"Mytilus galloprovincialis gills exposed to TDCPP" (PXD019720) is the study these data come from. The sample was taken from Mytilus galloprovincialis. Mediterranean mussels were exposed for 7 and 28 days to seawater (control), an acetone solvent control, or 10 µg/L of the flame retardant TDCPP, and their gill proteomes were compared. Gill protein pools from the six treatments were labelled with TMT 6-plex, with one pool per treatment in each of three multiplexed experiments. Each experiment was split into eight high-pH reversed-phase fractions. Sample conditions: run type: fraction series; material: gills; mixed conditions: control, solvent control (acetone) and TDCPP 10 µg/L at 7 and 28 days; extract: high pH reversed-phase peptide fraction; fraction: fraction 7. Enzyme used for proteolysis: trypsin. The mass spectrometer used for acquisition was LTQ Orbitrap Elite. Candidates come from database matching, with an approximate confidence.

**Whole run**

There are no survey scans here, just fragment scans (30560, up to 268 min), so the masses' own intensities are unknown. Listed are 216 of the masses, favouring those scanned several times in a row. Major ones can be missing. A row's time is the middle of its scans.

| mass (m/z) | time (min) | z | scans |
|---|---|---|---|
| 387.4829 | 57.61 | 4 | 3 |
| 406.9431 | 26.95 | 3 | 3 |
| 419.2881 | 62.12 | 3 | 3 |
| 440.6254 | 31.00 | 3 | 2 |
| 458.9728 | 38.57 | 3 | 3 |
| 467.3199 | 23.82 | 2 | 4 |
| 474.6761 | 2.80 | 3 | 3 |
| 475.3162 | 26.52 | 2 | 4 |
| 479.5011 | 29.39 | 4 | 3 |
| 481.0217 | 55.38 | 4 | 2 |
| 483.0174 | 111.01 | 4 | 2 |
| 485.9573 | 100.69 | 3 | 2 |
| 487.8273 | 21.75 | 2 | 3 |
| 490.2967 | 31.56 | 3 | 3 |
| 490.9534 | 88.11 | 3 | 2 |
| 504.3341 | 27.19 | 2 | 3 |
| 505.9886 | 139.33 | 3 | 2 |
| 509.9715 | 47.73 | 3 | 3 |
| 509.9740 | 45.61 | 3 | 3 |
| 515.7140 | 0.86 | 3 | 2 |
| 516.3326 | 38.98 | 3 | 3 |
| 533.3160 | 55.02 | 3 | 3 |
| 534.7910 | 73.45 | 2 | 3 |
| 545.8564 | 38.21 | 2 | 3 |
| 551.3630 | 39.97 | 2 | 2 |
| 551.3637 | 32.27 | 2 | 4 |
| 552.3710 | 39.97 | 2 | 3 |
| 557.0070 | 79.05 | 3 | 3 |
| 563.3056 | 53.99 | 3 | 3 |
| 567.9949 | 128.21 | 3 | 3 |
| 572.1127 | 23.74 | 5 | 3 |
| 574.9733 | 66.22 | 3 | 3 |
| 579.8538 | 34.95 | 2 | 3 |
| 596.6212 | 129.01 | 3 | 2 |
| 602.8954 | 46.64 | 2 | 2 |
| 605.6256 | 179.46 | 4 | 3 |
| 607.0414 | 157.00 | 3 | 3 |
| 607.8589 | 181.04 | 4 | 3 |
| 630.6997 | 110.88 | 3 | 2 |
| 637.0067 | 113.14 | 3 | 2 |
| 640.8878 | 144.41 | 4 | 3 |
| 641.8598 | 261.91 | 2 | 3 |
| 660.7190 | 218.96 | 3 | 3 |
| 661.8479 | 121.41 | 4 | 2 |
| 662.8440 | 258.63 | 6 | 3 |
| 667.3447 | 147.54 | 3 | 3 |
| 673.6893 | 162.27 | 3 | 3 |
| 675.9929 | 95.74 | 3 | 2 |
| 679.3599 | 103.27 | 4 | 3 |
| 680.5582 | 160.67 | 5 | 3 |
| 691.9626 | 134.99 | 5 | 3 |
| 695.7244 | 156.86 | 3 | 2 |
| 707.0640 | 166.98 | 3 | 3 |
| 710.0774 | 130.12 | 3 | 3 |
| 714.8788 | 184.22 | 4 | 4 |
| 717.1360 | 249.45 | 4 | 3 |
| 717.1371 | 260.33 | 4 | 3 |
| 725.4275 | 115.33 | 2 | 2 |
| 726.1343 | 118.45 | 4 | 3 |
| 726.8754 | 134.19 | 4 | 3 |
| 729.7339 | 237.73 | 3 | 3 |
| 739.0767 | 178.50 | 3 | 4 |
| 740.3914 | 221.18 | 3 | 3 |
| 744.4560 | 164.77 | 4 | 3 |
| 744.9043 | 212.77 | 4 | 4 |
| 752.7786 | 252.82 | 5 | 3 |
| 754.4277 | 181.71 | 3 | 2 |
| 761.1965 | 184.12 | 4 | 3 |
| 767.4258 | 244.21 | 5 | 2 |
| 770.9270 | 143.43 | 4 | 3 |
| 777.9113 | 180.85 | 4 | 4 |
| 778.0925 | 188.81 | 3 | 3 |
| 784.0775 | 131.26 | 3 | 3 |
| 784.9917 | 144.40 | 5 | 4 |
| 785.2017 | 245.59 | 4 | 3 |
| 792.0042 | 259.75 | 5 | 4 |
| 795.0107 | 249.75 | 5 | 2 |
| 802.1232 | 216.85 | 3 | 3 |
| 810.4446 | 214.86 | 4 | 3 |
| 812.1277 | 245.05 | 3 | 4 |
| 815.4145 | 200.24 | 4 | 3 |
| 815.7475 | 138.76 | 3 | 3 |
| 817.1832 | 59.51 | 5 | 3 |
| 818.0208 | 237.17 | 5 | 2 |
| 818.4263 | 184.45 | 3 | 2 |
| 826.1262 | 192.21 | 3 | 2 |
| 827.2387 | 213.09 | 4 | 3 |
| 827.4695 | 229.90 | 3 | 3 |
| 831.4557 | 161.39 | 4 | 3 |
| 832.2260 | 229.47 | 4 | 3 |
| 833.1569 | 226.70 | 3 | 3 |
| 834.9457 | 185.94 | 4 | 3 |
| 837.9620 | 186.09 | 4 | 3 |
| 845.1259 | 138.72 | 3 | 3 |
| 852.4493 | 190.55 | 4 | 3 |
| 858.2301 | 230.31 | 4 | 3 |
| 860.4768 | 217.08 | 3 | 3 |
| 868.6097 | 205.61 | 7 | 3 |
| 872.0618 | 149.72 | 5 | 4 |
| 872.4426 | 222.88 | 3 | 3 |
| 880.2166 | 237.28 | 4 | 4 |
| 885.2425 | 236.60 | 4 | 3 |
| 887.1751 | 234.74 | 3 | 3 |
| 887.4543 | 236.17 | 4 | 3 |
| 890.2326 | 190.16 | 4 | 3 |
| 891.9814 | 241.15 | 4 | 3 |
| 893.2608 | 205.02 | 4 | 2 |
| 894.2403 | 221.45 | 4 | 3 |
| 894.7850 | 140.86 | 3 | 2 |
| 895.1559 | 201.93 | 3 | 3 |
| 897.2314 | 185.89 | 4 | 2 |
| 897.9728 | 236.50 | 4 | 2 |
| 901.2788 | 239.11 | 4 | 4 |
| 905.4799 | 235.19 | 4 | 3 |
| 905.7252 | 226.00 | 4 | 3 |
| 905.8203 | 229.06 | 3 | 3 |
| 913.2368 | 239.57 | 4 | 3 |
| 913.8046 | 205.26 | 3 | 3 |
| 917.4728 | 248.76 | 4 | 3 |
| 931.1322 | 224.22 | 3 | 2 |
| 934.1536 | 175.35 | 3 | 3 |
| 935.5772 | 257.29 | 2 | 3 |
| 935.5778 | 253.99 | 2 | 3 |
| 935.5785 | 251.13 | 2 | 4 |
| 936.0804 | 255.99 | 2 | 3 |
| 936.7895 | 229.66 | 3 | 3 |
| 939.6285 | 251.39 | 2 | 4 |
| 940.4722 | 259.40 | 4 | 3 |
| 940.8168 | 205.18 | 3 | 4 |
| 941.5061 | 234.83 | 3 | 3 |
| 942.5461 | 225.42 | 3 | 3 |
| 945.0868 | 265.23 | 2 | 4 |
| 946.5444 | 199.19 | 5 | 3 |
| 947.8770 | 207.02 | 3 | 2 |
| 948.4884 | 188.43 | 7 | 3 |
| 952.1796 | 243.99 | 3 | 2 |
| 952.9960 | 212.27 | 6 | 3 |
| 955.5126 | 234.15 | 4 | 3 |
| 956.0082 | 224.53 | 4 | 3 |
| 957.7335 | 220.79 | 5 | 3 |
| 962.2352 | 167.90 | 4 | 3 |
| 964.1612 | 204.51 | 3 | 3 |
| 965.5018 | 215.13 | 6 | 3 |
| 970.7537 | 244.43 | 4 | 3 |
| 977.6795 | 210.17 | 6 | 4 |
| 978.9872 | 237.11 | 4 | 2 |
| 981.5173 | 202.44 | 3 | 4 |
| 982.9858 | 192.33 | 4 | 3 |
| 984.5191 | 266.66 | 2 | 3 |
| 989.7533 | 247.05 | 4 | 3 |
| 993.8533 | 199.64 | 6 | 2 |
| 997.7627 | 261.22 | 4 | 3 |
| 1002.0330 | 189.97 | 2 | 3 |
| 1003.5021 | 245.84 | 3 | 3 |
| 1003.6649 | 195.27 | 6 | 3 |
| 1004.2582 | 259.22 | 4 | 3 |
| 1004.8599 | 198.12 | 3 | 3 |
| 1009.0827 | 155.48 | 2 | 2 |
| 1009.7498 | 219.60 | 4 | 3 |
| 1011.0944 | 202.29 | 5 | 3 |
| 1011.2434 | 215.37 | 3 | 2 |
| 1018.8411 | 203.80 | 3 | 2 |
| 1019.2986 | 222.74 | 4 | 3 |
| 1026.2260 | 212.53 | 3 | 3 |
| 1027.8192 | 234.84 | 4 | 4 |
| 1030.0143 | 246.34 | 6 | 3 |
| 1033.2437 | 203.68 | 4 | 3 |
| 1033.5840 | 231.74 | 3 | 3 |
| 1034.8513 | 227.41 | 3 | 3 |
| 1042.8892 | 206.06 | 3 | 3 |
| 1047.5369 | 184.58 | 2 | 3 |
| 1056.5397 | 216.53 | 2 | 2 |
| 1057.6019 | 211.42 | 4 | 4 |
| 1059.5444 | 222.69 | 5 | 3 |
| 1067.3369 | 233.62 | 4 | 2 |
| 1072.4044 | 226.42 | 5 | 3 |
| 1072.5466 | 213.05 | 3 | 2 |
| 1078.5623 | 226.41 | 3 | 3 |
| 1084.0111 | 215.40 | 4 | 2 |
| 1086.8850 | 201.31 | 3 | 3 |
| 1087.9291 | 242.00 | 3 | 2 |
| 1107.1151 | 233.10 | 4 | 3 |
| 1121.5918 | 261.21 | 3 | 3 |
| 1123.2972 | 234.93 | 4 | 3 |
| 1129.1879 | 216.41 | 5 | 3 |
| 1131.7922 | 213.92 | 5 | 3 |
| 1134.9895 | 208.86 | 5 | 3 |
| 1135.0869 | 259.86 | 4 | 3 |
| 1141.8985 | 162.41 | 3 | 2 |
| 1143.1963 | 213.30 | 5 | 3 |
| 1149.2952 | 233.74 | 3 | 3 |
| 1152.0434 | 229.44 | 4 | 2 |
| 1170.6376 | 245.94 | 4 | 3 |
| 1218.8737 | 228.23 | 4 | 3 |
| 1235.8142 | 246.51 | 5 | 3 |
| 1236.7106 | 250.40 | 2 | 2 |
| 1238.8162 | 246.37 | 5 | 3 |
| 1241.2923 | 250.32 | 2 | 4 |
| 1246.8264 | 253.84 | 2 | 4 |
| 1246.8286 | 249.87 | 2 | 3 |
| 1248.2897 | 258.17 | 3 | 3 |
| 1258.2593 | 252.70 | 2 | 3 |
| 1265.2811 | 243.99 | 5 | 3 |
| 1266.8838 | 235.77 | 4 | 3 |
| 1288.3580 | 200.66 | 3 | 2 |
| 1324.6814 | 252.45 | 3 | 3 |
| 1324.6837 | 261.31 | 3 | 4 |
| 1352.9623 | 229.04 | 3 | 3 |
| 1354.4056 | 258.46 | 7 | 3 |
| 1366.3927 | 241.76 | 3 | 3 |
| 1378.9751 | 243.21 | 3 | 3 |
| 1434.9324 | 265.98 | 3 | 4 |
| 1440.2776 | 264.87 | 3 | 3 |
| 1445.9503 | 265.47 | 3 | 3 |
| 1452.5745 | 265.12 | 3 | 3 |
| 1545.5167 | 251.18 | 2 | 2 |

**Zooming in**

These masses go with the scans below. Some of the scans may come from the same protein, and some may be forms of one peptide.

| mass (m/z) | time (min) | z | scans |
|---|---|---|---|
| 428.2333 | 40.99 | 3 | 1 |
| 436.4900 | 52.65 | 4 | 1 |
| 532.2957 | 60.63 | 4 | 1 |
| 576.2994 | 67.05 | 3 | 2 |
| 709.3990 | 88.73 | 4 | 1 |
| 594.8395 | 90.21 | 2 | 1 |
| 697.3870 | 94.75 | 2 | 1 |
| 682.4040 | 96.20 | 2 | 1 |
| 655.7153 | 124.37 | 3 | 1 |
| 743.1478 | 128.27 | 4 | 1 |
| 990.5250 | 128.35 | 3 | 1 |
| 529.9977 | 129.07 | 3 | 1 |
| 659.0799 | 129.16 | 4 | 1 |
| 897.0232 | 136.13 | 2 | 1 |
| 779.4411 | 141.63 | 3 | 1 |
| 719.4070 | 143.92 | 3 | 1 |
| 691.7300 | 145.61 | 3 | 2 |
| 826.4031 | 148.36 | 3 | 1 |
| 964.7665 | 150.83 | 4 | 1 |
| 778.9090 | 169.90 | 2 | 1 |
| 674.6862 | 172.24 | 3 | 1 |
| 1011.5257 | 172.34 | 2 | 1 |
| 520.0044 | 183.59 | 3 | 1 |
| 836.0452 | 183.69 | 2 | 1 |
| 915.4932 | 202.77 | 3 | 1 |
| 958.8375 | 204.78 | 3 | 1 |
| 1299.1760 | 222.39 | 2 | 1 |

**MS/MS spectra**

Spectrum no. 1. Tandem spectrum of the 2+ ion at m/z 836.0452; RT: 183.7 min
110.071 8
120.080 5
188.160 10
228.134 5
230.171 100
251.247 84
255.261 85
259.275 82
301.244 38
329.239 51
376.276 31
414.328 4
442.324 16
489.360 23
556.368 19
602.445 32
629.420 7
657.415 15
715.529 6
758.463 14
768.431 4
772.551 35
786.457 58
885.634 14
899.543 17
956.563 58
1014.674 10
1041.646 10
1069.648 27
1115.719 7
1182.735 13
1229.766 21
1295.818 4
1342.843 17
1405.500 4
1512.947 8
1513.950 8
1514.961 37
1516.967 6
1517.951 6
Ion assignments: y1+ = 376.276, y2+ = 489.360, y3+ = 602.445, y4+ = 715.529, y5+ = 772.551, y6+ = 885.634, y7+ = 1014.674, y8+ = 1115.719, y9+ = 1229.766, y10+ = 1342.843, b1+ = 329.239, b2+ = 442.324, b3+ = 556.368, b4+ = 657.415, b5+ = 786.457, b6+ = 899.543, b7+ = 956.563, b8+ = 1069.648, b9+ = 1182.735, b10+ = 1295.818, a1+ = 301.244, a2+ = 414.328, a4+ = 629.420, a5+ = 758.463, a8+ = 1041.646, internal IN = 228.134, intact tag = 230.171
Leading candidate: [TMT6plex]-VINTEIGILLK[TMT6plex]
ID confidence: 0.99
Source protein: Calcium/calmodulin-dependent protein kinase type IV (MGAL_10B034650, A0A8B6F0Y2)

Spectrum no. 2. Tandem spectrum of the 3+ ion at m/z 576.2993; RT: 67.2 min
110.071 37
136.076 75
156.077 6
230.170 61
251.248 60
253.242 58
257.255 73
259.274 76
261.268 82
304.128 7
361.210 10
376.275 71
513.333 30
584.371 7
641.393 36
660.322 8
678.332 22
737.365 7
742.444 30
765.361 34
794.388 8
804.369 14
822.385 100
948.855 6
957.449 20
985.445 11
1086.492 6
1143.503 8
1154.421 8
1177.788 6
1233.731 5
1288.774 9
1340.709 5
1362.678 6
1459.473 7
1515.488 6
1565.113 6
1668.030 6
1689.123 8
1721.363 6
Ion assignments: y1+ = 376.275, y2+ = 513.333, y3+ = 584.371, y4+ = 641.393, y5+ = 742.444, b1+ = 361.210, b4+ = 678.332, b5+ = 765.361, b6+ = 822.385, b7+ = 985.445, b8+ = 1086.492, b9+ = 1143.503, b4-H2O+ = 660.322, b6-H2O+ = 804.369, a5+ = 737.365, a6+ = 794.388, a7+ = 957.449, immonium H = 110.071, immonium Y = 136.076, intact tag = 230.170
Leading candidate: [TMT6plex]-MTDTSGYTGAHK[TMT6plex]
ID confidence: 0.99
Source protein: Tubulin polymerization-promoting protein family member 3 (MGAL_10B070910, A0A8B6EIH5)

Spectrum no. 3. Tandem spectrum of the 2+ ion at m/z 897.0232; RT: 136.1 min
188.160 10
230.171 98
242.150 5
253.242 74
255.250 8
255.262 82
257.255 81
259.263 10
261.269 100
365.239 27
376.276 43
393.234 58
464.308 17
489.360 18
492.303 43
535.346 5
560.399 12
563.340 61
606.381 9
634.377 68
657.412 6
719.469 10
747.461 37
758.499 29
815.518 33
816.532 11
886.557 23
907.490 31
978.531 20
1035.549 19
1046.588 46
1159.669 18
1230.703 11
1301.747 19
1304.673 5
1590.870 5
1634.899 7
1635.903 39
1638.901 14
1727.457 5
Ion assignments: y1+ = 376.276, y2+ = 489.360, y3+ = 560.399, y5+ = 758.499, y6+ = 815.518, y7+ = 886.557, y8+ = 1046.588, y9+ = 1159.669, y10+ = 1230.703, y11+ = 1301.747, b1+ = 393.234, b2+ = 492.303, b3+ = 563.340, b4+ = 634.377, b5+ = 747.461, b6+ = 907.490, b7+ = 978.531, b8+ = 1035.549, a1+ = 365.239, a2+ = 464.308, a3+ = 535.346, a4+ = 606.381, a5+ = 719.469, internal VAA = 242.150, intact tag = 230.171
Leading candidate: [TMT6plex]-YVAAIC[Carbamidomethyl]AGPTALK[TMT6plex]
ID confidence: 0.99
Source protein: Protein DJ-1 (MGAL_10B078820, A0A8B6HEF8)

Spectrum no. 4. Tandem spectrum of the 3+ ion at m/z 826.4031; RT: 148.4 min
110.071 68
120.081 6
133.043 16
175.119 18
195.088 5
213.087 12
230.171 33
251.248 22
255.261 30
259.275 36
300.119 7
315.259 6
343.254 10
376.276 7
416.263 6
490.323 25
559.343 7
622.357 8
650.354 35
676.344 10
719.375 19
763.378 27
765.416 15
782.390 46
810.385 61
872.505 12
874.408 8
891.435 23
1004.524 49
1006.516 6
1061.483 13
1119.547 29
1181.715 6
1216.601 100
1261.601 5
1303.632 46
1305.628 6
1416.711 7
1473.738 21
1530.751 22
Ion assignments: y1+ = 175.119, y3+ = 416.263, y5+ = 676.344, y6+ = 763.378, y7+ = 891.435, y8+ = 1004.524, y9+ = 1119.547, y10+ = 1216.601, y11+ = 1303.632, y12+ = 1416.711, y13+ = 1473.738, y14+ = 1530.751, b1+ = 343.254, b2+ = 490.323, b3+ = 650.354, b4+ = 810.385, b7+ = 1061.483, b9+ = 1261.601, y7-NH3+ = 874.408, a1+ = 315.259, a3+ = 622.357, a4+ = 782.390, internal HG = 195.088, internal PD = 213.087, internal SPD = 300.119, immonium H = 110.071, immonium F = 120.081, immonium C(cam) = 133.043, intact tag = 230.171
Leading candidate: [TMT6plex]-IFC[Carbamidomethyl]C[Carbamidomethyl]HGGLSPDLQSMEQIR
ID confidence: 0.99
Source protein: Serine/threonine-protein phosphatase (MGAL_10B033404, A0A8B6EJ43)

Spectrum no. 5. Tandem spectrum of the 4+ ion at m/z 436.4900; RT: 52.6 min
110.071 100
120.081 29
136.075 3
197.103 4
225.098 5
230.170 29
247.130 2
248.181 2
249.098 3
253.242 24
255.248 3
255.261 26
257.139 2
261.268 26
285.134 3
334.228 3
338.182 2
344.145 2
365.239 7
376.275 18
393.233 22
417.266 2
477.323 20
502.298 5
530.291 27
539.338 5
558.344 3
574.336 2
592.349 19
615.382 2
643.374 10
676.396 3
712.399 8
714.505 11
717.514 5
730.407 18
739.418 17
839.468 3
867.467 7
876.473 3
Ion assignments: y1+ = 376.275, y2+ = 477.323, y3+ = 592.349, y4+ = 739.418, y5+ = 876.473, b1+ = 393.233, b2+ = 530.291, b3+ = 643.374, b4+ = 730.407, b5+ = 867.467, y3-H2O+ = 574.336, b4-H2O+ = 712.399, a1+ = 365.239, a2+ = 502.298, a3+ = 615.382, a5+ = 839.468, internal SH-CO = 197.103, internal SH = 225.098, internal HF-CO = 257.139, internal HF = 285.134, internal HLS = 338.182, immonium H = 110.071, immonium F = 120.081, immonium Y = 136.075, intact tag = 230.170
Leading candidate: [TMT6plex]-YHLSHHFDTK[TMT6plex]
ID confidence: 0.99
Source protein: EF-hand domain-containing family member C2 (MGAL_10B086786, A0A8B6FB46)

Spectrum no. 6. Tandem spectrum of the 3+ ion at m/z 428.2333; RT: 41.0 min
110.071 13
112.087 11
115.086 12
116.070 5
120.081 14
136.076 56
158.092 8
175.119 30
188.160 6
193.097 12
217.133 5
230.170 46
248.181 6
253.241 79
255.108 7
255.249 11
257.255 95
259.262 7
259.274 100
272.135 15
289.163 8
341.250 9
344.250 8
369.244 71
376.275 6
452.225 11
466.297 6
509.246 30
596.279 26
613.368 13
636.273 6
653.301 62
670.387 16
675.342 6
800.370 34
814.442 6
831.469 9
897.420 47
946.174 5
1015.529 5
Ion assignments: y1+ = 175.119, y2+ = 289.163, y3+ = 452.225, y4+ = 509.246, y5+ = 596.279, y6+ = 653.301, y7+ = 800.370, y8+ = 897.420, b6+ = 831.469, y1-NH3+ = 158.092, y2-NH3+ = 272.135, y6-NH3+ = 636.273, b2-NH3+ = 466.297, b3-NH3+ = 613.368, b4-NH3+ = 670.387, b6-NH3+ = 814.442, immonium R-NH3 = 112.087, immonium F = 120.081, immonium Y = 136.076, intact tag = 230.170
Leading candidate: [TMT6plex]-RPFGSGYNR
ID confidence: 0.99
Source protein: Translation initiation factor 4B (MGAL_10B052296, A0A8B6EXI2)

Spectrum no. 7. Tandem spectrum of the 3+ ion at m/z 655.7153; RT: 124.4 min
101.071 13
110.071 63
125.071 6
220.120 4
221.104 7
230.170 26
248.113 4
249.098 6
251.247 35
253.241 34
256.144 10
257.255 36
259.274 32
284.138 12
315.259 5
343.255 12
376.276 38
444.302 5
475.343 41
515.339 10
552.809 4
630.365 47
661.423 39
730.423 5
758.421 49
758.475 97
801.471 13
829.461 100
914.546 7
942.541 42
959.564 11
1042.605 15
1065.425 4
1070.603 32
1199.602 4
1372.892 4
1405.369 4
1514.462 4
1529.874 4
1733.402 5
Ion assignments: y1+ = 376.276, y2+ = 475.343, y3+ = 661.423, y4+ = 758.475, b1+ = 343.255, b2+ = 444.302, b3+ = 515.339, b4+ = 630.365, b5+ = 758.421, b6+ = 829.461, b7+ = 942.541, b8+ = 1070.603, a1+ = 315.259, a6+ = 801.471, a7+ = 914.546, a8+ = 1042.605, internal PW-CO = 256.144, internal PW = 284.138, immonium Q = 101.071, immonium H = 110.071, intact tag = 230.170
Leading candidate: [TMT6plex]-ITADQALQHPWVK[TMT6plex]
ID confidence: 0.99
Source protein: Calcium/calmodulin-dependent protein kinase type IV (MGAL_10B034650, A0A8B6F0Y2)

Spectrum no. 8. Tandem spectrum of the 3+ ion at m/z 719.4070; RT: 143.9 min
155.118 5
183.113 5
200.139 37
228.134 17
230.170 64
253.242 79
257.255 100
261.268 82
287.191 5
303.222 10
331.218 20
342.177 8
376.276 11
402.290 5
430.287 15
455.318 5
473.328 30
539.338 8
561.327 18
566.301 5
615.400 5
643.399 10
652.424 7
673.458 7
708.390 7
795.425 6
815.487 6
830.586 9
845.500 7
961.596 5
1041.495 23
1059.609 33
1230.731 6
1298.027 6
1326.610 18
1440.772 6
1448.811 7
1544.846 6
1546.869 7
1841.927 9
Ion assignments: y1+ = 376.276, y2+ = 473.328, y3+ = 830.586, y7+ = 1230.731, y9+ = 1448.811, b1+ = 331.218, b2+ = 430.287, b3+ = 561.327, b4+ = 708.390, b5+ = 795.425, b7+ = 1041.495, y2-H2O+ = 455.318, a1+ = 303.222, a2+ = 402.290, internal LGDK[TMT6plex] = 643.399, intact tag = 230.170
Leading candidate: [TMT6plex]-TVMFSMDLGDK[TMT6plex]PK[TMT6plex]
ID confidence: 0.99
Source protein: p24 family protein beta-1 (MGAL_10B033489, A0A8B6CIC8)

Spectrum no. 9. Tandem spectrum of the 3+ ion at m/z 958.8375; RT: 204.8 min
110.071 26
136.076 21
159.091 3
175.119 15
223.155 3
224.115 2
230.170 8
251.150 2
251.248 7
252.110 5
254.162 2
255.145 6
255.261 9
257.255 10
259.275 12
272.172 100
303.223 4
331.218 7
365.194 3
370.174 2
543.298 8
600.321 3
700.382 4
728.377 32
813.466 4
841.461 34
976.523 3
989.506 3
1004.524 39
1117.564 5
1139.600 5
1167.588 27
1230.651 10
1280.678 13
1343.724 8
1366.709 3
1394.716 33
Ion assignments: y1+ = 175.119, y2+ = 272.172, y8+ = 989.506, y9+ = 1117.564, y10+ = 1230.651, y11+ = 1343.724, b1+ = 331.218, b3+ = 543.298, b4+ = 600.321, b5+ = 728.377, b6+ = 841.461, b7+ = 1004.524, b8+ = 1167.588, b9+ = 1280.678, b10+ = 1394.716, y2-H2O+ = 254.162, y2-NH3+ = 255.145, y3-NH3+ = 370.174, a1+ = 303.223, a5+ = 700.382, a6+ = 813.466, a8+ = 1139.600, internal HI-CO = 223.155, internal NH-CO = 224.115, internal HI = 251.150, internal NH = 252.110, internal INH = 365.194, immonium H = 110.071, immonium Y = 136.076, immonium W = 159.091, intact tag = 230.170
Leading candidate: [TMT6plex]-TPDGQLYYINHILQTTTWIDPR
ID confidence: 0.99
Source protein: Transcriptional coactivator YAP1 (MGAL_10B024445, A0A8B6CGI9)

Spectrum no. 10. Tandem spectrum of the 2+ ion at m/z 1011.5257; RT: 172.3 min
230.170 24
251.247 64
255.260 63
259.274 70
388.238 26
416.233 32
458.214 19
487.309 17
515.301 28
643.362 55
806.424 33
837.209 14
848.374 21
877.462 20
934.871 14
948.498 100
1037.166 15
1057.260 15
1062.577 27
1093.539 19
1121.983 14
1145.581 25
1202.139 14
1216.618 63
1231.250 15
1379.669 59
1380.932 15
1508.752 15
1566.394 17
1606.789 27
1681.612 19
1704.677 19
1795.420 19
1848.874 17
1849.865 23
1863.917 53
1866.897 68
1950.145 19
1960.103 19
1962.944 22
Ion assignments: y6+ = 848.374, y9+ = 1145.581, y10+ = 1216.618, y11+ = 1379.669, y13+ = 1606.789, b2+ = 416.233, b3+ = 515.301, b4+ = 643.362, b5+ = 806.424, b6+ = 877.462, b7+ = 948.498, y3-NH3+ = 458.214, a2+ = 388.238, a3+ = 487.309, intact tag = 230.170
Leading candidate: [TMT6plex]-GEVQYAALINQMNWR
ID confidence: 0.99
Source protein: EF-hand domain-containing family member C2 (MGAL_10B086786, A0A8B6FB46)

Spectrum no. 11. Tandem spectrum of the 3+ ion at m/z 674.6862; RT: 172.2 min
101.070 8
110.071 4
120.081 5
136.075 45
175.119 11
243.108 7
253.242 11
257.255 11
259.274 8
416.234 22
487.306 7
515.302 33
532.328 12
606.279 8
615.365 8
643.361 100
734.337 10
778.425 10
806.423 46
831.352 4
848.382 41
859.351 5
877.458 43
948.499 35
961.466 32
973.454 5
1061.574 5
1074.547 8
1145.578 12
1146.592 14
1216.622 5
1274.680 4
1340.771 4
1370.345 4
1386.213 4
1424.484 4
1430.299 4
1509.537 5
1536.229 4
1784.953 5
Same neutral mass as scan 10, in a different charge state and at about the same time. Recurring here: scan 10's b3+, b4+, b5+, b6+, b7+, y6+, y9+ and y10+.
Ion assignments: y1+ = 175.119, y4+ = 606.279, y5+ = 734.337, y6+ = 848.382, y7+ = 961.466, y8+ = 1074.547, y9+ = 1145.578, y10+ = 1216.622, b2+ = 416.234, b3+ = 515.302, b4+ = 643.361, b5+ = 806.423, b6+ = 877.458, b7+ = 948.499, b8+ = 1061.574, y6-NH3+ = 831.352, a3+ = 487.306, a4+ = 615.365, a5+ = 778.425, internal NQ = 243.108, immonium Q = 101.070, immonium Y = 136.075
Leading candidate: [TMT6plex]-GEVQYAALINQMNWR
ID confidence: 0.99
Source protein: EF-hand domain-containing family member C2 (MGAL_10B086786, A0A8B6FB46)

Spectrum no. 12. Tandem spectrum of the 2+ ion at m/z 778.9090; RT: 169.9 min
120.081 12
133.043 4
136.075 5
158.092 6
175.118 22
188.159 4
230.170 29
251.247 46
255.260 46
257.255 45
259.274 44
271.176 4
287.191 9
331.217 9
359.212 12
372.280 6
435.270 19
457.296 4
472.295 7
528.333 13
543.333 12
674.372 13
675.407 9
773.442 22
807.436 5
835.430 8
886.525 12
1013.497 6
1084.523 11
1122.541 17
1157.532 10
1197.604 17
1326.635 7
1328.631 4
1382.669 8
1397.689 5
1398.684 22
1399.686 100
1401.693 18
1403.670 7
Ion assignments: y1+ = 175.118, y3+ = 435.270, y10+ = 1157.532, b1+ = 287.191, b3+ = 457.296, b4+ = 528.333, b5+ = 675.407, b6+ = 835.430, b9+ = 1122.541, y1-NH3+ = 158.092, y2-NH3+ = 271.176, a2+ = 372.280, a6+ = 807.436, immonium F = 120.081, immonium C(cam) = 133.043, intact tag = 230.170
Leading candidate: [TMT6plex]-GLGAFC[Carbamidomethyl]ATDFLR
ID confidence: 0.99
Source protein: Titin (MGAL_10B059352, A0A8B6G036)
Probable second peptide in the scan: [TMT6plex]-ELAMVLMSYNR, charge 2, m/z 778.41; its peaks: b2+ = 472.295, b3+ = 543.333, b4+ = 674.372, b5+ = 773.442, b6+ = 886.525, y9+ = 1084.523, y10+ = 1197.604

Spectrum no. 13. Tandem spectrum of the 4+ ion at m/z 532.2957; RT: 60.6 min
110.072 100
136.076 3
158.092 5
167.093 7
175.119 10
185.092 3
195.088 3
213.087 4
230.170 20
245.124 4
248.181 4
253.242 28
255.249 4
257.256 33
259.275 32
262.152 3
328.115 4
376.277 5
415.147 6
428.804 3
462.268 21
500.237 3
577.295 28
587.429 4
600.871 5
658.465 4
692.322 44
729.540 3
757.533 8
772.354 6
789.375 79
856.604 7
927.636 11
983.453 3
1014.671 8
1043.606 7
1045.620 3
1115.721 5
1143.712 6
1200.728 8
Ion assignments: y1+ = 175.119, y2+ = 262.152, y4+ = 462.268, y5+ = 577.295, y6+ = 692.322, y7+ = 789.375, y9+ = 983.453, b1+ = 587.429, b2+ = 658.465, b3+ = 757.533, b4+ = 856.604, b4++ = 428.804, b5+ = 927.636, b6+ = 1014.671, b7+ = 1143.712, b8+ = 1200.728, b8++ = 600.871, y1-NH3+ = 158.092, y2-NH3+ = 245.124, y7-NH3+ = 772.354, a3+ = 729.540, a7+ = 1115.721, internal GH-CO = 167.093, internal PD-CO = 185.092, internal GH = 195.088, internal PD = 213.087, internal PDD = 328.115, internal PDDS = 415.147, immonium H = 110.072, intact tag = 230.170
Leading candidate: [TMT6plex]-K[TMT6plex]AVVASEGHPDDSLSR
ID confidence: 0.99
Source protein: MYND-type domain-containing protein (MGAL_10B087247, A0A8B6FE35)

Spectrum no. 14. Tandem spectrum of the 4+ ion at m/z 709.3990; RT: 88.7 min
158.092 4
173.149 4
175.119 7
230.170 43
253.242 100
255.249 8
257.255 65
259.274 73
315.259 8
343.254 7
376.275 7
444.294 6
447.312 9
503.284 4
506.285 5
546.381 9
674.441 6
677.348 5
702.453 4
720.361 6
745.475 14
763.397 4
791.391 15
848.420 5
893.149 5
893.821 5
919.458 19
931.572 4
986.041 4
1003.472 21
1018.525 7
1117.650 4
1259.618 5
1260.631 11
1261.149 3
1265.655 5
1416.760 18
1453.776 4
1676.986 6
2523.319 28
Ion assignments: y1+ = 175.119, y8+ = 720.361, y9+ = 848.420, y10+ = 919.458, y11+ = 1018.525, b1+ = 343.254, b2+ = 503.284, b4+ = 677.348, b5+ = 791.391, b7+ = 1003.472, y1-NH3+ = 158.092, a1+ = 315.259, a5+ = 763.397, intact tag = 230.170
Leading candidate: [TMT6plex]-IC[Carbamidomethyl]SSNPDVK[TMT6plex]K[TMT6plex]VAQSSTGGVGR
ID confidence: 0.99
Source protein: Tubulin polymerization-promoting protein family member 3 (MGAL_10B070910, A0A8B6EIH5)

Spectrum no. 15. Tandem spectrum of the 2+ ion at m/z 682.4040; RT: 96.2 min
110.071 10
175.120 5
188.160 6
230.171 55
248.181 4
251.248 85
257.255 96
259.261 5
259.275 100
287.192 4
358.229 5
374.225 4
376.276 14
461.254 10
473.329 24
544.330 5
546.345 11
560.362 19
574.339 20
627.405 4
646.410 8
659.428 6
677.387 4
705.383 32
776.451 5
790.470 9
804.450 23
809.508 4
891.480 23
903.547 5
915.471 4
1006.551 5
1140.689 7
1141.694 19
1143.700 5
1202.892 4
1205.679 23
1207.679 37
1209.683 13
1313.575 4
Ion assignments: y1+ = 376.276, y2+ = 473.329, y3+ = 560.362, y4+ = 659.428, y5+ = 790.470, y6+ = 903.547, b1+ = 287.192, b2+ = 374.225, b3+ = 461.254, b4+ = 574.339, b5+ = 705.383, b6+ = 804.450, b7+ = 891.480, a4+ = 546.345, a5+ = 677.387, a6+ = 776.451, intact tag = 230.171
Leading candidate: [TMT6plex]-GSSLMVSPK[TMT6plex]
ID confidence: 0.99
Source protein: Dynein heavy chain, axonemal (MGAL_10B017921, A0A8B6F8K2)

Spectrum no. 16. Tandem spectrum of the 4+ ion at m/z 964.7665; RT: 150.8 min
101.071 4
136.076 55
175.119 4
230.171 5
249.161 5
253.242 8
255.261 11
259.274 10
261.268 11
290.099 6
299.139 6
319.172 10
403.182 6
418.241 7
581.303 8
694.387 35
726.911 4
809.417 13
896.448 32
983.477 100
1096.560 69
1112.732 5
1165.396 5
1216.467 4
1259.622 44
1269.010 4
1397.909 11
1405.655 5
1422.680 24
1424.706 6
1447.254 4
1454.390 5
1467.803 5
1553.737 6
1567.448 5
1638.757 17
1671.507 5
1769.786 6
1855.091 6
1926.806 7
Ion assignments: y1+ = 175.119, y3+ = 319.172, y4+ = 418.241, y5+ = 581.303, y6+ = 694.387, y7+ = 809.417, y8+ = 896.448, y9+ = 983.477, y10+ = 1096.560, y11+ = 1259.622, y12+ = 1422.680, y14+ = 1638.757, y15+ = 1769.786, b6+ = 1397.909, y12-NH3+ = 1405.655, internal SSD = 290.099, internal LSSD = 403.182, immonium Q = 101.071, immonium Y = 136.076, intact tag = 230.171
Leading candidate: [TMT6plex]-VK[TMT6plex]K[TMT6plex]PEQPLYSTQMSEYYLSSDLYVGSR
ID confidence: 0.99
Source protein: EF-hand domain-containing family member C2 (MGAL_10B086786, A0A8B6FB46)

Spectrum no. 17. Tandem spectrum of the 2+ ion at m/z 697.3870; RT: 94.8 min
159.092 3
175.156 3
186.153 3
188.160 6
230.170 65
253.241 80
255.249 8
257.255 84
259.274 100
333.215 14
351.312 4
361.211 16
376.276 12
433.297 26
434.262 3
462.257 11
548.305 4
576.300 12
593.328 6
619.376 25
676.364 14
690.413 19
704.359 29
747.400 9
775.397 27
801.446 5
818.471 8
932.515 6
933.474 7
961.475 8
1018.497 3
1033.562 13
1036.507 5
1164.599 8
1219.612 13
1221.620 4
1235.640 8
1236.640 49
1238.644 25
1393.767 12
Ion assignments: y1+ = 376.276, y2+ = 433.297, y3+ = 619.376, y4+ = 690.413, y5+ = 818.471, y6+ = 932.515, y7+ = 1033.562, b1+ = 361.211, b2+ = 462.257, b3+ = 576.300, b4+ = 704.359, b5+ = 775.397, b6+ = 961.475, b7+ = 1018.497, y5-NH3+ = 801.446, a1+ = 333.215, a2+ = 434.262, a3+ = 548.305, a4+ = 676.364, a5+ = 747.400, prec+ = 1393.767, immonium W = 159.092, intact tag = 230.170
Leading candidate: [TMT6plex]-MTNQAWGK[TMT6plex]
ID confidence: 0.99
Source protein: Tubulin polymerization-promoting protein family member 3 (MGAL_10B070910, A0A8B6EIH5)

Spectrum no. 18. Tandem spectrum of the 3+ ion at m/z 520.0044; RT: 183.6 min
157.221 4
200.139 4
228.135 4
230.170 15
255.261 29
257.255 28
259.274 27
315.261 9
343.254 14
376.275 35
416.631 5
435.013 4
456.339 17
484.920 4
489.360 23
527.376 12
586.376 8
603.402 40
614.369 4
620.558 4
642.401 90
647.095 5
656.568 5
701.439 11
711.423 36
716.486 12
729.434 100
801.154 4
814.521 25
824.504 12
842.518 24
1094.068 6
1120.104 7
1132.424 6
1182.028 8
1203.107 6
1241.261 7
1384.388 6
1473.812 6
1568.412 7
Ion assignments: y1+ = 376.275, y2+ = 489.360, y3+ = 603.402, y4+ = 716.486, b1+ = 343.254, b2+ = 456.339, b3+ = 527.376, b4+ = 642.401, b5+ = 729.434, b6+ = 842.518, y3-NH3+ = 586.376, b5-H2O+ = 711.423, b6-H2O+ = 824.504, a1+ = 315.261, a5+ = 701.439, a6+ = 814.521, internal LN-CO = 200.139, internal LN = 228.135, intact tag = 230.170
Leading candidate: [TMT6plex]-IIADSILNLK[TMT6plex]
ID confidence: 0.99
Source protein: Histone deacetylase 11 (MGAL_10B059954, A0A8B6DMI9)

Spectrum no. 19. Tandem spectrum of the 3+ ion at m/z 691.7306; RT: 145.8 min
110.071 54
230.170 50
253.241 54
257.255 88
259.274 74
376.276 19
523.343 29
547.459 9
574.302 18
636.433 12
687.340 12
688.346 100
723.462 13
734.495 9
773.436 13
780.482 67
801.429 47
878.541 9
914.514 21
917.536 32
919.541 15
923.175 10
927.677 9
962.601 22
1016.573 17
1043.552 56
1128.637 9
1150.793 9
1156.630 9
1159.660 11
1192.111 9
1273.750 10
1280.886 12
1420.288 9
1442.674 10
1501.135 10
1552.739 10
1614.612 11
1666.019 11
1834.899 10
Ion assignments: y1+ = 376.276, y2+ = 523.343, y3+ = 636.433, y4+ = 723.462, y5+ = 780.482, y6+ = 917.536, y8+ = 1159.660, b4+ = 574.302, b5+ = 688.346, b6+ = 801.429, b7+ = 914.514, b8+ = 1043.552, b9+ = 1156.630, a6+ = 773.436, a9+ = 1128.637, immonium H = 110.071, intact tag = 230.170
Leading candidate: [TMT6plex]-AGSENILELHGSLFK[TMT6plex]
ID confidence: 0.99
Source protein: NAD-dependent protein deacylase (MGAL_10B020196, A0A8B6D7Z2)

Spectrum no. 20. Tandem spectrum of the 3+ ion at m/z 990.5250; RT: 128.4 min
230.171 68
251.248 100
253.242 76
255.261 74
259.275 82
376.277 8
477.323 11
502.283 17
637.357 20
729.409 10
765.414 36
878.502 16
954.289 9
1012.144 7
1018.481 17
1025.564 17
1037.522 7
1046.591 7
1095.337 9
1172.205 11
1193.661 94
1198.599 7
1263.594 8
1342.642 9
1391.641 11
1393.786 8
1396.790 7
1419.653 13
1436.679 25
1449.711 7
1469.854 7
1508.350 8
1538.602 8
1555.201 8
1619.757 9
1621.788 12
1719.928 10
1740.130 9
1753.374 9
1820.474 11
Ion assignments: y1+ = 376.277, y2+ = 477.323, y3+ = 637.357, y4+ = 765.414, y5+ = 878.502, y6+ = 1025.564, y8+ = 1193.661, b3+ = 502.283, b5+ = 729.409, b7+ = 1018.481, b10+ = 1419.653, b14-H2O++ = 1037.522, intact tag = 230.171
Leading candidate: [TMT6plex]-GTNLNC[Carbamidomethyl]ELC[Carbamidomethyl]QK[TMT6plex]PAFIQC[Carbamidomethyl]TK[TMT6plex]
ID confidence: 0.99
Source protein: MYND-type domain-containing protein (MGAL_10B087247, A0A8B6FE35)

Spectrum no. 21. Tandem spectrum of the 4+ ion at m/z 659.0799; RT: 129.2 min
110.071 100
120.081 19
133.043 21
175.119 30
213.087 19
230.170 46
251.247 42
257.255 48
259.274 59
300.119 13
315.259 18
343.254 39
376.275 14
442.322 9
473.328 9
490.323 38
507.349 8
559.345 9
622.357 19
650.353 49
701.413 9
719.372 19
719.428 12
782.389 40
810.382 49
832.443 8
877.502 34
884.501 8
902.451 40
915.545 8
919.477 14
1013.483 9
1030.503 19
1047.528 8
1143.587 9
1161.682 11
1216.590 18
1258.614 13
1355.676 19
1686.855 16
Compared with scan 4, this peptide measures about 156.10 Da heavier. Recurring here: that scan's b1+, b2+, b3+, b4+ and y1+. Moved by the same mass: that scan's y5+ to 832.443 (y6+ here), y6+ to 919.477 (y7+ here), y7+ to 1047.528 (y8+ here), y14+ to 1686.855 (y15+ here).
Ion assignments: y1+ = 175.119, y6+ = 832.443, y7+ = 919.477, y8+ = 1047.528, y15+ = 1686.855, b1+ = 343.254, b2+ = 490.323, b3+ = 650.353, b4+ = 810.382, y7-NH3+ = 902.451, y8-NH3+ = 1030.503, y9-NH3+ = 1143.587, y10-NH3+ = 1258.614, y11-NH3+ = 1355.676, a1+ = 315.259, a3+ = 622.357, a4+ = 782.389, internal PD = 213.087, internal SPD = 300.119, immonium H = 110.071, immonium F = 120.081, immonium C(cam) = 133.043, intact tag = 230.170
Leading candidate: [TMT6plex]-IFC[Carbamidomethyl]C[Carbamidomethyl]HGGLSPDLQSMEQIRR
ID confidence: 0.99
Source protein: Serine/threonine-protein phosphatase (MGAL_10B033404, A0A8B6EJ43)

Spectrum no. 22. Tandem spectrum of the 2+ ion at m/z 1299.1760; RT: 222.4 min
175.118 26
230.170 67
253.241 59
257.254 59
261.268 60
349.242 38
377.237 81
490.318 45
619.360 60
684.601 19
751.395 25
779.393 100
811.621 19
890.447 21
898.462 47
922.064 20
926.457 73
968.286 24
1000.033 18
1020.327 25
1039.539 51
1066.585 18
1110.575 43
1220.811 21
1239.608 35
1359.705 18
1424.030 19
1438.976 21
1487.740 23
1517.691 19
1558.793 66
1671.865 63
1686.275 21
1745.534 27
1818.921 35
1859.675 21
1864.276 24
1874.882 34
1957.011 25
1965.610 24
Ion assignments: nothing assigned
Leading candidate: no peptide assigned

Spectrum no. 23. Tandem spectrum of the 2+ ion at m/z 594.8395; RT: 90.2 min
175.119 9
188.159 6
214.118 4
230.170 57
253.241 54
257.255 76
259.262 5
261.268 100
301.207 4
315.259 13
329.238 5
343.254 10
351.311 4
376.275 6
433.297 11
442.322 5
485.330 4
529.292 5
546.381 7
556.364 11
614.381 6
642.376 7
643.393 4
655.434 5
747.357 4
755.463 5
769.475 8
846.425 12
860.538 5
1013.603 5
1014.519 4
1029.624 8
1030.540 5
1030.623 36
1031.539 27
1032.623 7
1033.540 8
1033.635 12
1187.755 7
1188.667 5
Ion assignments: y1+ = 175.119, y6+ = 747.357, y7+ = 846.425, b1+ = 343.254, b2+ = 442.322, b3+ = 556.364, b4+ = 655.434, b5+ = 769.475, a1+ = 315.259, prec+ = 1188.667, intact tag = 230.170
Leading candidate: [TMT6plex]-IVNVNMNR
ID confidence: 0.90
Source protein: arginine--tRNA ligase (MGAL_10B017580, A0A8B6GWB0)

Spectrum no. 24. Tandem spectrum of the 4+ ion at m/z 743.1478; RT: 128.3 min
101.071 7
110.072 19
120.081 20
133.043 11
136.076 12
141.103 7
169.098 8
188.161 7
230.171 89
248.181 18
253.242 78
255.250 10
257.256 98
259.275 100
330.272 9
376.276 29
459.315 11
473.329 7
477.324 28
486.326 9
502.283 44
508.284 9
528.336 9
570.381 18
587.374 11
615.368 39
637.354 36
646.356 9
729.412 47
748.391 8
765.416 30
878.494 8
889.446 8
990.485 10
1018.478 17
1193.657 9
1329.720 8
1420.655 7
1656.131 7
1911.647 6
The same neutral mass as scan 20, at another charge and at about the same time. Recurring here: that scan's b5+, b7+, y1+, y2+, y3+, y4+, y5+ and y8+.
Ion assignments: y1+ = 376.276, y2+ = 477.324, y3+ = 637.354, y4+ = 765.416, y5+ = 878.494, y8+ = 1193.657, b3+ = 502.283, b4+ = 615.368, b5+ = 729.412, b6+ = 889.446, b7+ = 1018.478, y2-H2O+ = 459.315, y4-NH3+ = 748.391, a4+ = 587.374, a7+ = 990.485, internal C[Carbamidomethyl]QK[TMT6plex] = 646.356, immonium Q = 101.071, immonium F = 120.081, immonium C(cam) = 133.043, intact tag = 230.171
Leading candidate: [TMT6plex]-GTNLNC[Carbamidomethyl]ELC[Carbamidomethyl]QK[TMT6plex]PAFIQC[Carbamidomethyl]TK[TMT6plex]
ID confidence: 0.99
Source protein: MYND-type domain-containing protein (MGAL_10B087247, A0A8B6FE35)

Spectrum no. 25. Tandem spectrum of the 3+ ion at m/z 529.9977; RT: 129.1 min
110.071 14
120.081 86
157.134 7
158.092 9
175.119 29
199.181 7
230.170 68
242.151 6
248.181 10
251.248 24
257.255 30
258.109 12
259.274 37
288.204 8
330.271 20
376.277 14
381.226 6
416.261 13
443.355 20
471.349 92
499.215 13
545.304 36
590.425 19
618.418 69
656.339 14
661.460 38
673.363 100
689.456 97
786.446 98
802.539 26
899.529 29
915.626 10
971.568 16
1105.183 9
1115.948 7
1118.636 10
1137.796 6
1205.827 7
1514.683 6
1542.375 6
Ion assignments: y1+ = 175.119, y2+ = 288.204, y3+ = 416.261, y4+ = 545.304, y5+ = 673.363, y6+ = 786.446, y7+ = 899.529, b2+ = 471.349, b3+ = 618.418, b4+ = 689.456, b5+ = 802.539, b6+ = 915.626, y1-NH3+ = 158.092, y5-NH3+ = 656.339, a1+ = 330.271, a2+ = 443.355, a3+ = 590.425, a4+ = 661.460, internal IQ = 242.151, internal QE = 258.109, immonium F = 120.081, intact tag = 230.170
Leading candidate: K[TMT6plex]LFAIIQEQLR
ID confidence: 0.98
Source protein: EF-hand domain-containing family member C2 (MGAL_10B086786, A0A8B6FB46)

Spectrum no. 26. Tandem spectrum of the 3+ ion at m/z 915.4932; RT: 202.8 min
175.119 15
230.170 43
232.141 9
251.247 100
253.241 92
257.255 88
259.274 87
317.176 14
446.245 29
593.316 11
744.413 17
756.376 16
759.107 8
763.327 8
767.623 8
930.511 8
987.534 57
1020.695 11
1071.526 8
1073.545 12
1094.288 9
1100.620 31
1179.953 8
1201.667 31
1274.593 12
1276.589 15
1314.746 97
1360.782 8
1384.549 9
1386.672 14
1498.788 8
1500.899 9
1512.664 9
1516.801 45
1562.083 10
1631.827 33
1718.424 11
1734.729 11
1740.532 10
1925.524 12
Ion assignments: y1+ = 175.119, y2+ = 232.141, y6+ = 744.413, y8+ = 930.511, y9+ = 987.534, y10+ = 1100.620, y11+ = 1201.667, y12+ = 1314.746, y14+ = 1516.801, y15+ = 1631.827, b2+ = 446.245, b3+ = 593.316, b4+ = 756.376, y14-H2O+ = 1498.788, intact tag = 230.170
Leading candidate: [TMT6plex]-TDFYK[TMT6plex]DSDLTLGSVLNVWGR
ID confidence: 0.99
Source protein: EF-hand domain-containing family member C2 (MGAL_10B086786, A0A8B6FB46)

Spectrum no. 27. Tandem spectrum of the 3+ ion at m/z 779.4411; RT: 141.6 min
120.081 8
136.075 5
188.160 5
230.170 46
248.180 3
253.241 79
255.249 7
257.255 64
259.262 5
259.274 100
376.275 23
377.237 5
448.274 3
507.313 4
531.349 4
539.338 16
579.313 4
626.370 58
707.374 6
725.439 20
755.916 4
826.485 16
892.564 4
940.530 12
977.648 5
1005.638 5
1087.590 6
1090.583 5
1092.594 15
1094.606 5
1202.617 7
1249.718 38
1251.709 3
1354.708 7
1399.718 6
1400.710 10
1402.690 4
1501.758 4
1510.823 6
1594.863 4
Ion assignments: y1+ = 376.275, y2+ = 539.338, y3+ = 626.370, y4+ = 725.439, y5+ = 826.485, y6+ = 940.530, y7+ = 1087.590, y8+ = 1202.617, y11+ = 1501.758, b4+ = 892.564, b5+ = 1005.638, b7+ = 1249.718, b9+ = 1510.823, b9++ = 755.916, b10-NH3+ = 1594.863, a5+ = 977.648, immonium F = 120.081, immonium Y = 136.075, intact tag = 230.170
Leading candidate: [TMT6plex]-TK[TMT6plex]FGIEDFNTVSYK[TMT6plex]
ID confidence: 0.99
Source protein: EF-hand domain-containing family member C2 (MGAL_10B086786, A0A8B6FB46)

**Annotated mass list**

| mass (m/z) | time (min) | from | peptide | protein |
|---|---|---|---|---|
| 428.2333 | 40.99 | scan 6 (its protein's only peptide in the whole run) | [TMT6plex]-RPFGSGYNR | Translation initiation factor 4B (A0A8B6EXI2) (rests on one peptide) |
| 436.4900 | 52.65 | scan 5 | [TMT6plex]-YHLSHHFDTK[TMT6plex] | EF-hand domain-containing family member C2 (A0A8B6FB46) |
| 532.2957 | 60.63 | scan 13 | [TMT6plex]-K[TMT6plex]AVVASEGHPDDSLSR | MYND-type domain-containing protein (A0A8B6FE35) |
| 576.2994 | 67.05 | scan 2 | [TMT6plex]-MTDTSGYTGAHK[TMT6plex] | Tubulin polymerization-promoting protein family member 3 (A0A8B6EIH5) |
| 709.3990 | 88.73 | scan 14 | [TMT6plex]-IC[Carbamidomethyl]SSNPDVK[TMT6plex]K[TMT6plex]VAQSSTGGVGR | Tubulin polymerization-promoting protein family member 3 (A0A8B6EIH5) |
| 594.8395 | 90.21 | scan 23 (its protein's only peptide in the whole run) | [TMT6plex]-IVNVNMNR | arginine--tRNA ligase (A0A8B6GWB0) (rests on one peptide) |
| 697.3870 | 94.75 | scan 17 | [TMT6plex]-MTNQAWGK[TMT6plex] | Tubulin polymerization-promoting protein family member 3 (A0A8B6EIH5) |
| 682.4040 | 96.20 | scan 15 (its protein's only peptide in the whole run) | [TMT6plex]-GSSLMVSPK[TMT6plex] | Dynein heavy chain, axonemal (A0A8B6F8K2) (rests on one peptide) |
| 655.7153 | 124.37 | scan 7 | [TMT6plex]-ITADQALQHPWVK[TMT6plex] | Calcium/calmodulin-dependent protein kinase type IV (A0A8B6F0Y2) |
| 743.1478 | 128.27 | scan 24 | [TMT6plex]-GTNLNC[Carbamidomethyl]ELC[Carbamidomethyl]QK[TMT6plex]PAFIQC[Carbamidomethyl]TK[TMT6plex] | MYND-type domain-containing protein (A0A8B6FE35) |
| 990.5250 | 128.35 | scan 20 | [TMT6plex]-GTNLNC[Carbamidomethyl]ELC[Carbamidomethyl]QK[TMT6plex]PAFIQC[Carbamidomethyl]TK[TMT6plex] | MYND-type domain-containing protein (A0A8B6FE35) |
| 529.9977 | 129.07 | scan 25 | K[TMT6plex]LFAIIQEQLR | EF-hand domain-containing family member C2 (A0A8B6FB46) |
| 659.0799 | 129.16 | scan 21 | [TMT6plex]-IFC[Carbamidomethyl]C[Carbamidomethyl]HGGLSPDLQSMEQIRR | Serine/threonine-protein phosphatase (A0A8B6EJ43) |
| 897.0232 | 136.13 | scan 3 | [TMT6plex]-YVAAIC[Carbamidomethyl]AGPTALK[TMT6plex] | Protein DJ-1 (A0A8B6HEF8) |
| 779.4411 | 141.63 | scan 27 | [TMT6plex]-TK[TMT6plex]FGIEDFNTVSYK[TMT6plex] | EF-hand domain-containing family member C2 (A0A8B6FB46) |
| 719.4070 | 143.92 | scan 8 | [TMT6plex]-TVMFSMDLGDK[TMT6plex]PK[TMT6plex] | p24 family protein beta-1 (A0A8B6CIC8) |
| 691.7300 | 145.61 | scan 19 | [TMT6plex]-AGSENILELHGSLFK[TMT6plex] | NAD-dependent protein deacylase (A0A8B6D7Z2) |
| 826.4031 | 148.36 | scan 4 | [TMT6plex]-IFC[Carbamidomethyl]C[Carbamidomethyl]HGGLSPDLQSMEQIR | Serine/threonine-protein phosphatase (A0A8B6EJ43) |
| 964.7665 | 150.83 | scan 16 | [TMT6plex]-VK[TMT6plex]K[TMT6plex]PEQPLYSTQMSEYYLSSDLYVGSR | EF-hand domain-containing family member C2 (A0A8B6FB46) |
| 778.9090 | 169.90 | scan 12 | [TMT6plex]-GLGAFC[Carbamidomethyl]ATDFLR | Titin (A0A8B6G036) |
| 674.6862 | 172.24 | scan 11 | [TMT6plex]-GEVQYAALINQMNWR | EF-hand domain-containing family member C2 (A0A8B6FB46) |
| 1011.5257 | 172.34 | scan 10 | [TMT6plex]-GEVQYAALINQMNWR | EF-hand domain-containing family member C2 (A0A8B6FB46) |
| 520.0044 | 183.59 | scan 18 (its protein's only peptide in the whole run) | [TMT6plex]-IIADSILNLK[TMT6plex] | Histone deacetylase 11 (A0A8B6DMI9) (rests on one peptide) |
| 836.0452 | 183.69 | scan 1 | [TMT6plex]-VINTEIGILLK[TMT6plex] | Calcium/calmodulin-dependent protein kinase type IV (A0A8B6F0Y2) |
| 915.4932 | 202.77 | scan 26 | [TMT6plex]-TDFYK[TMT6plex]DSDLTLGSVLNVWGR | EF-hand domain-containing family member C2 (A0A8B6FB46) |
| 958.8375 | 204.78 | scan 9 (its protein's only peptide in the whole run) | [TMT6plex]-TPDGQLYYINHILQTTTWIDPR | Transcriptional coactivator YAP1 (A0A8B6CGI9) (rests on one peptide) |
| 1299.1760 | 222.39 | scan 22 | unlabelled | - |

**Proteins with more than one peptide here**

- Scans 1 and 7: 2 peptides of Calcium/calmodulin-dependent protein kinase type IV (MGAL_10B034650, A0A8B6F0Y2). These scans cover residues 62-72 and 265-277 of its 337 residues.
- Scans 2, 14 and 17: 3 peptides of Tubulin polymerization-promoting protein family member 3 (MGAL_10B070910, A0A8B6EIH5). These scans cover residues 31-38 and 110-142 of its 179 residues.
- Scans 4 and 21: 2 peptides of Serine/threonine-protein phosphatase (MGAL_10B033404, A0A8B6EJ43). These scans cover residues 169-188 of its 328 residues.
- Scans 5, 10, 11, 16, 25, 26 and 27: 6 peptides of EF-hand domain-containing family member C2 (MGAL_10B086786, A0A8B6FB46). These scans cover residues 32-41, 339-358, 375-388, 495-521, 628-638 and 697-711 of its 757 residues.
- Scans 13, 20 and 24: 2 peptides of MYND-type domain-containing protein (MGAL_10B087247, A0A8B6FE35). These scans cover residues 11-29 and 335-350 of its 367 residues.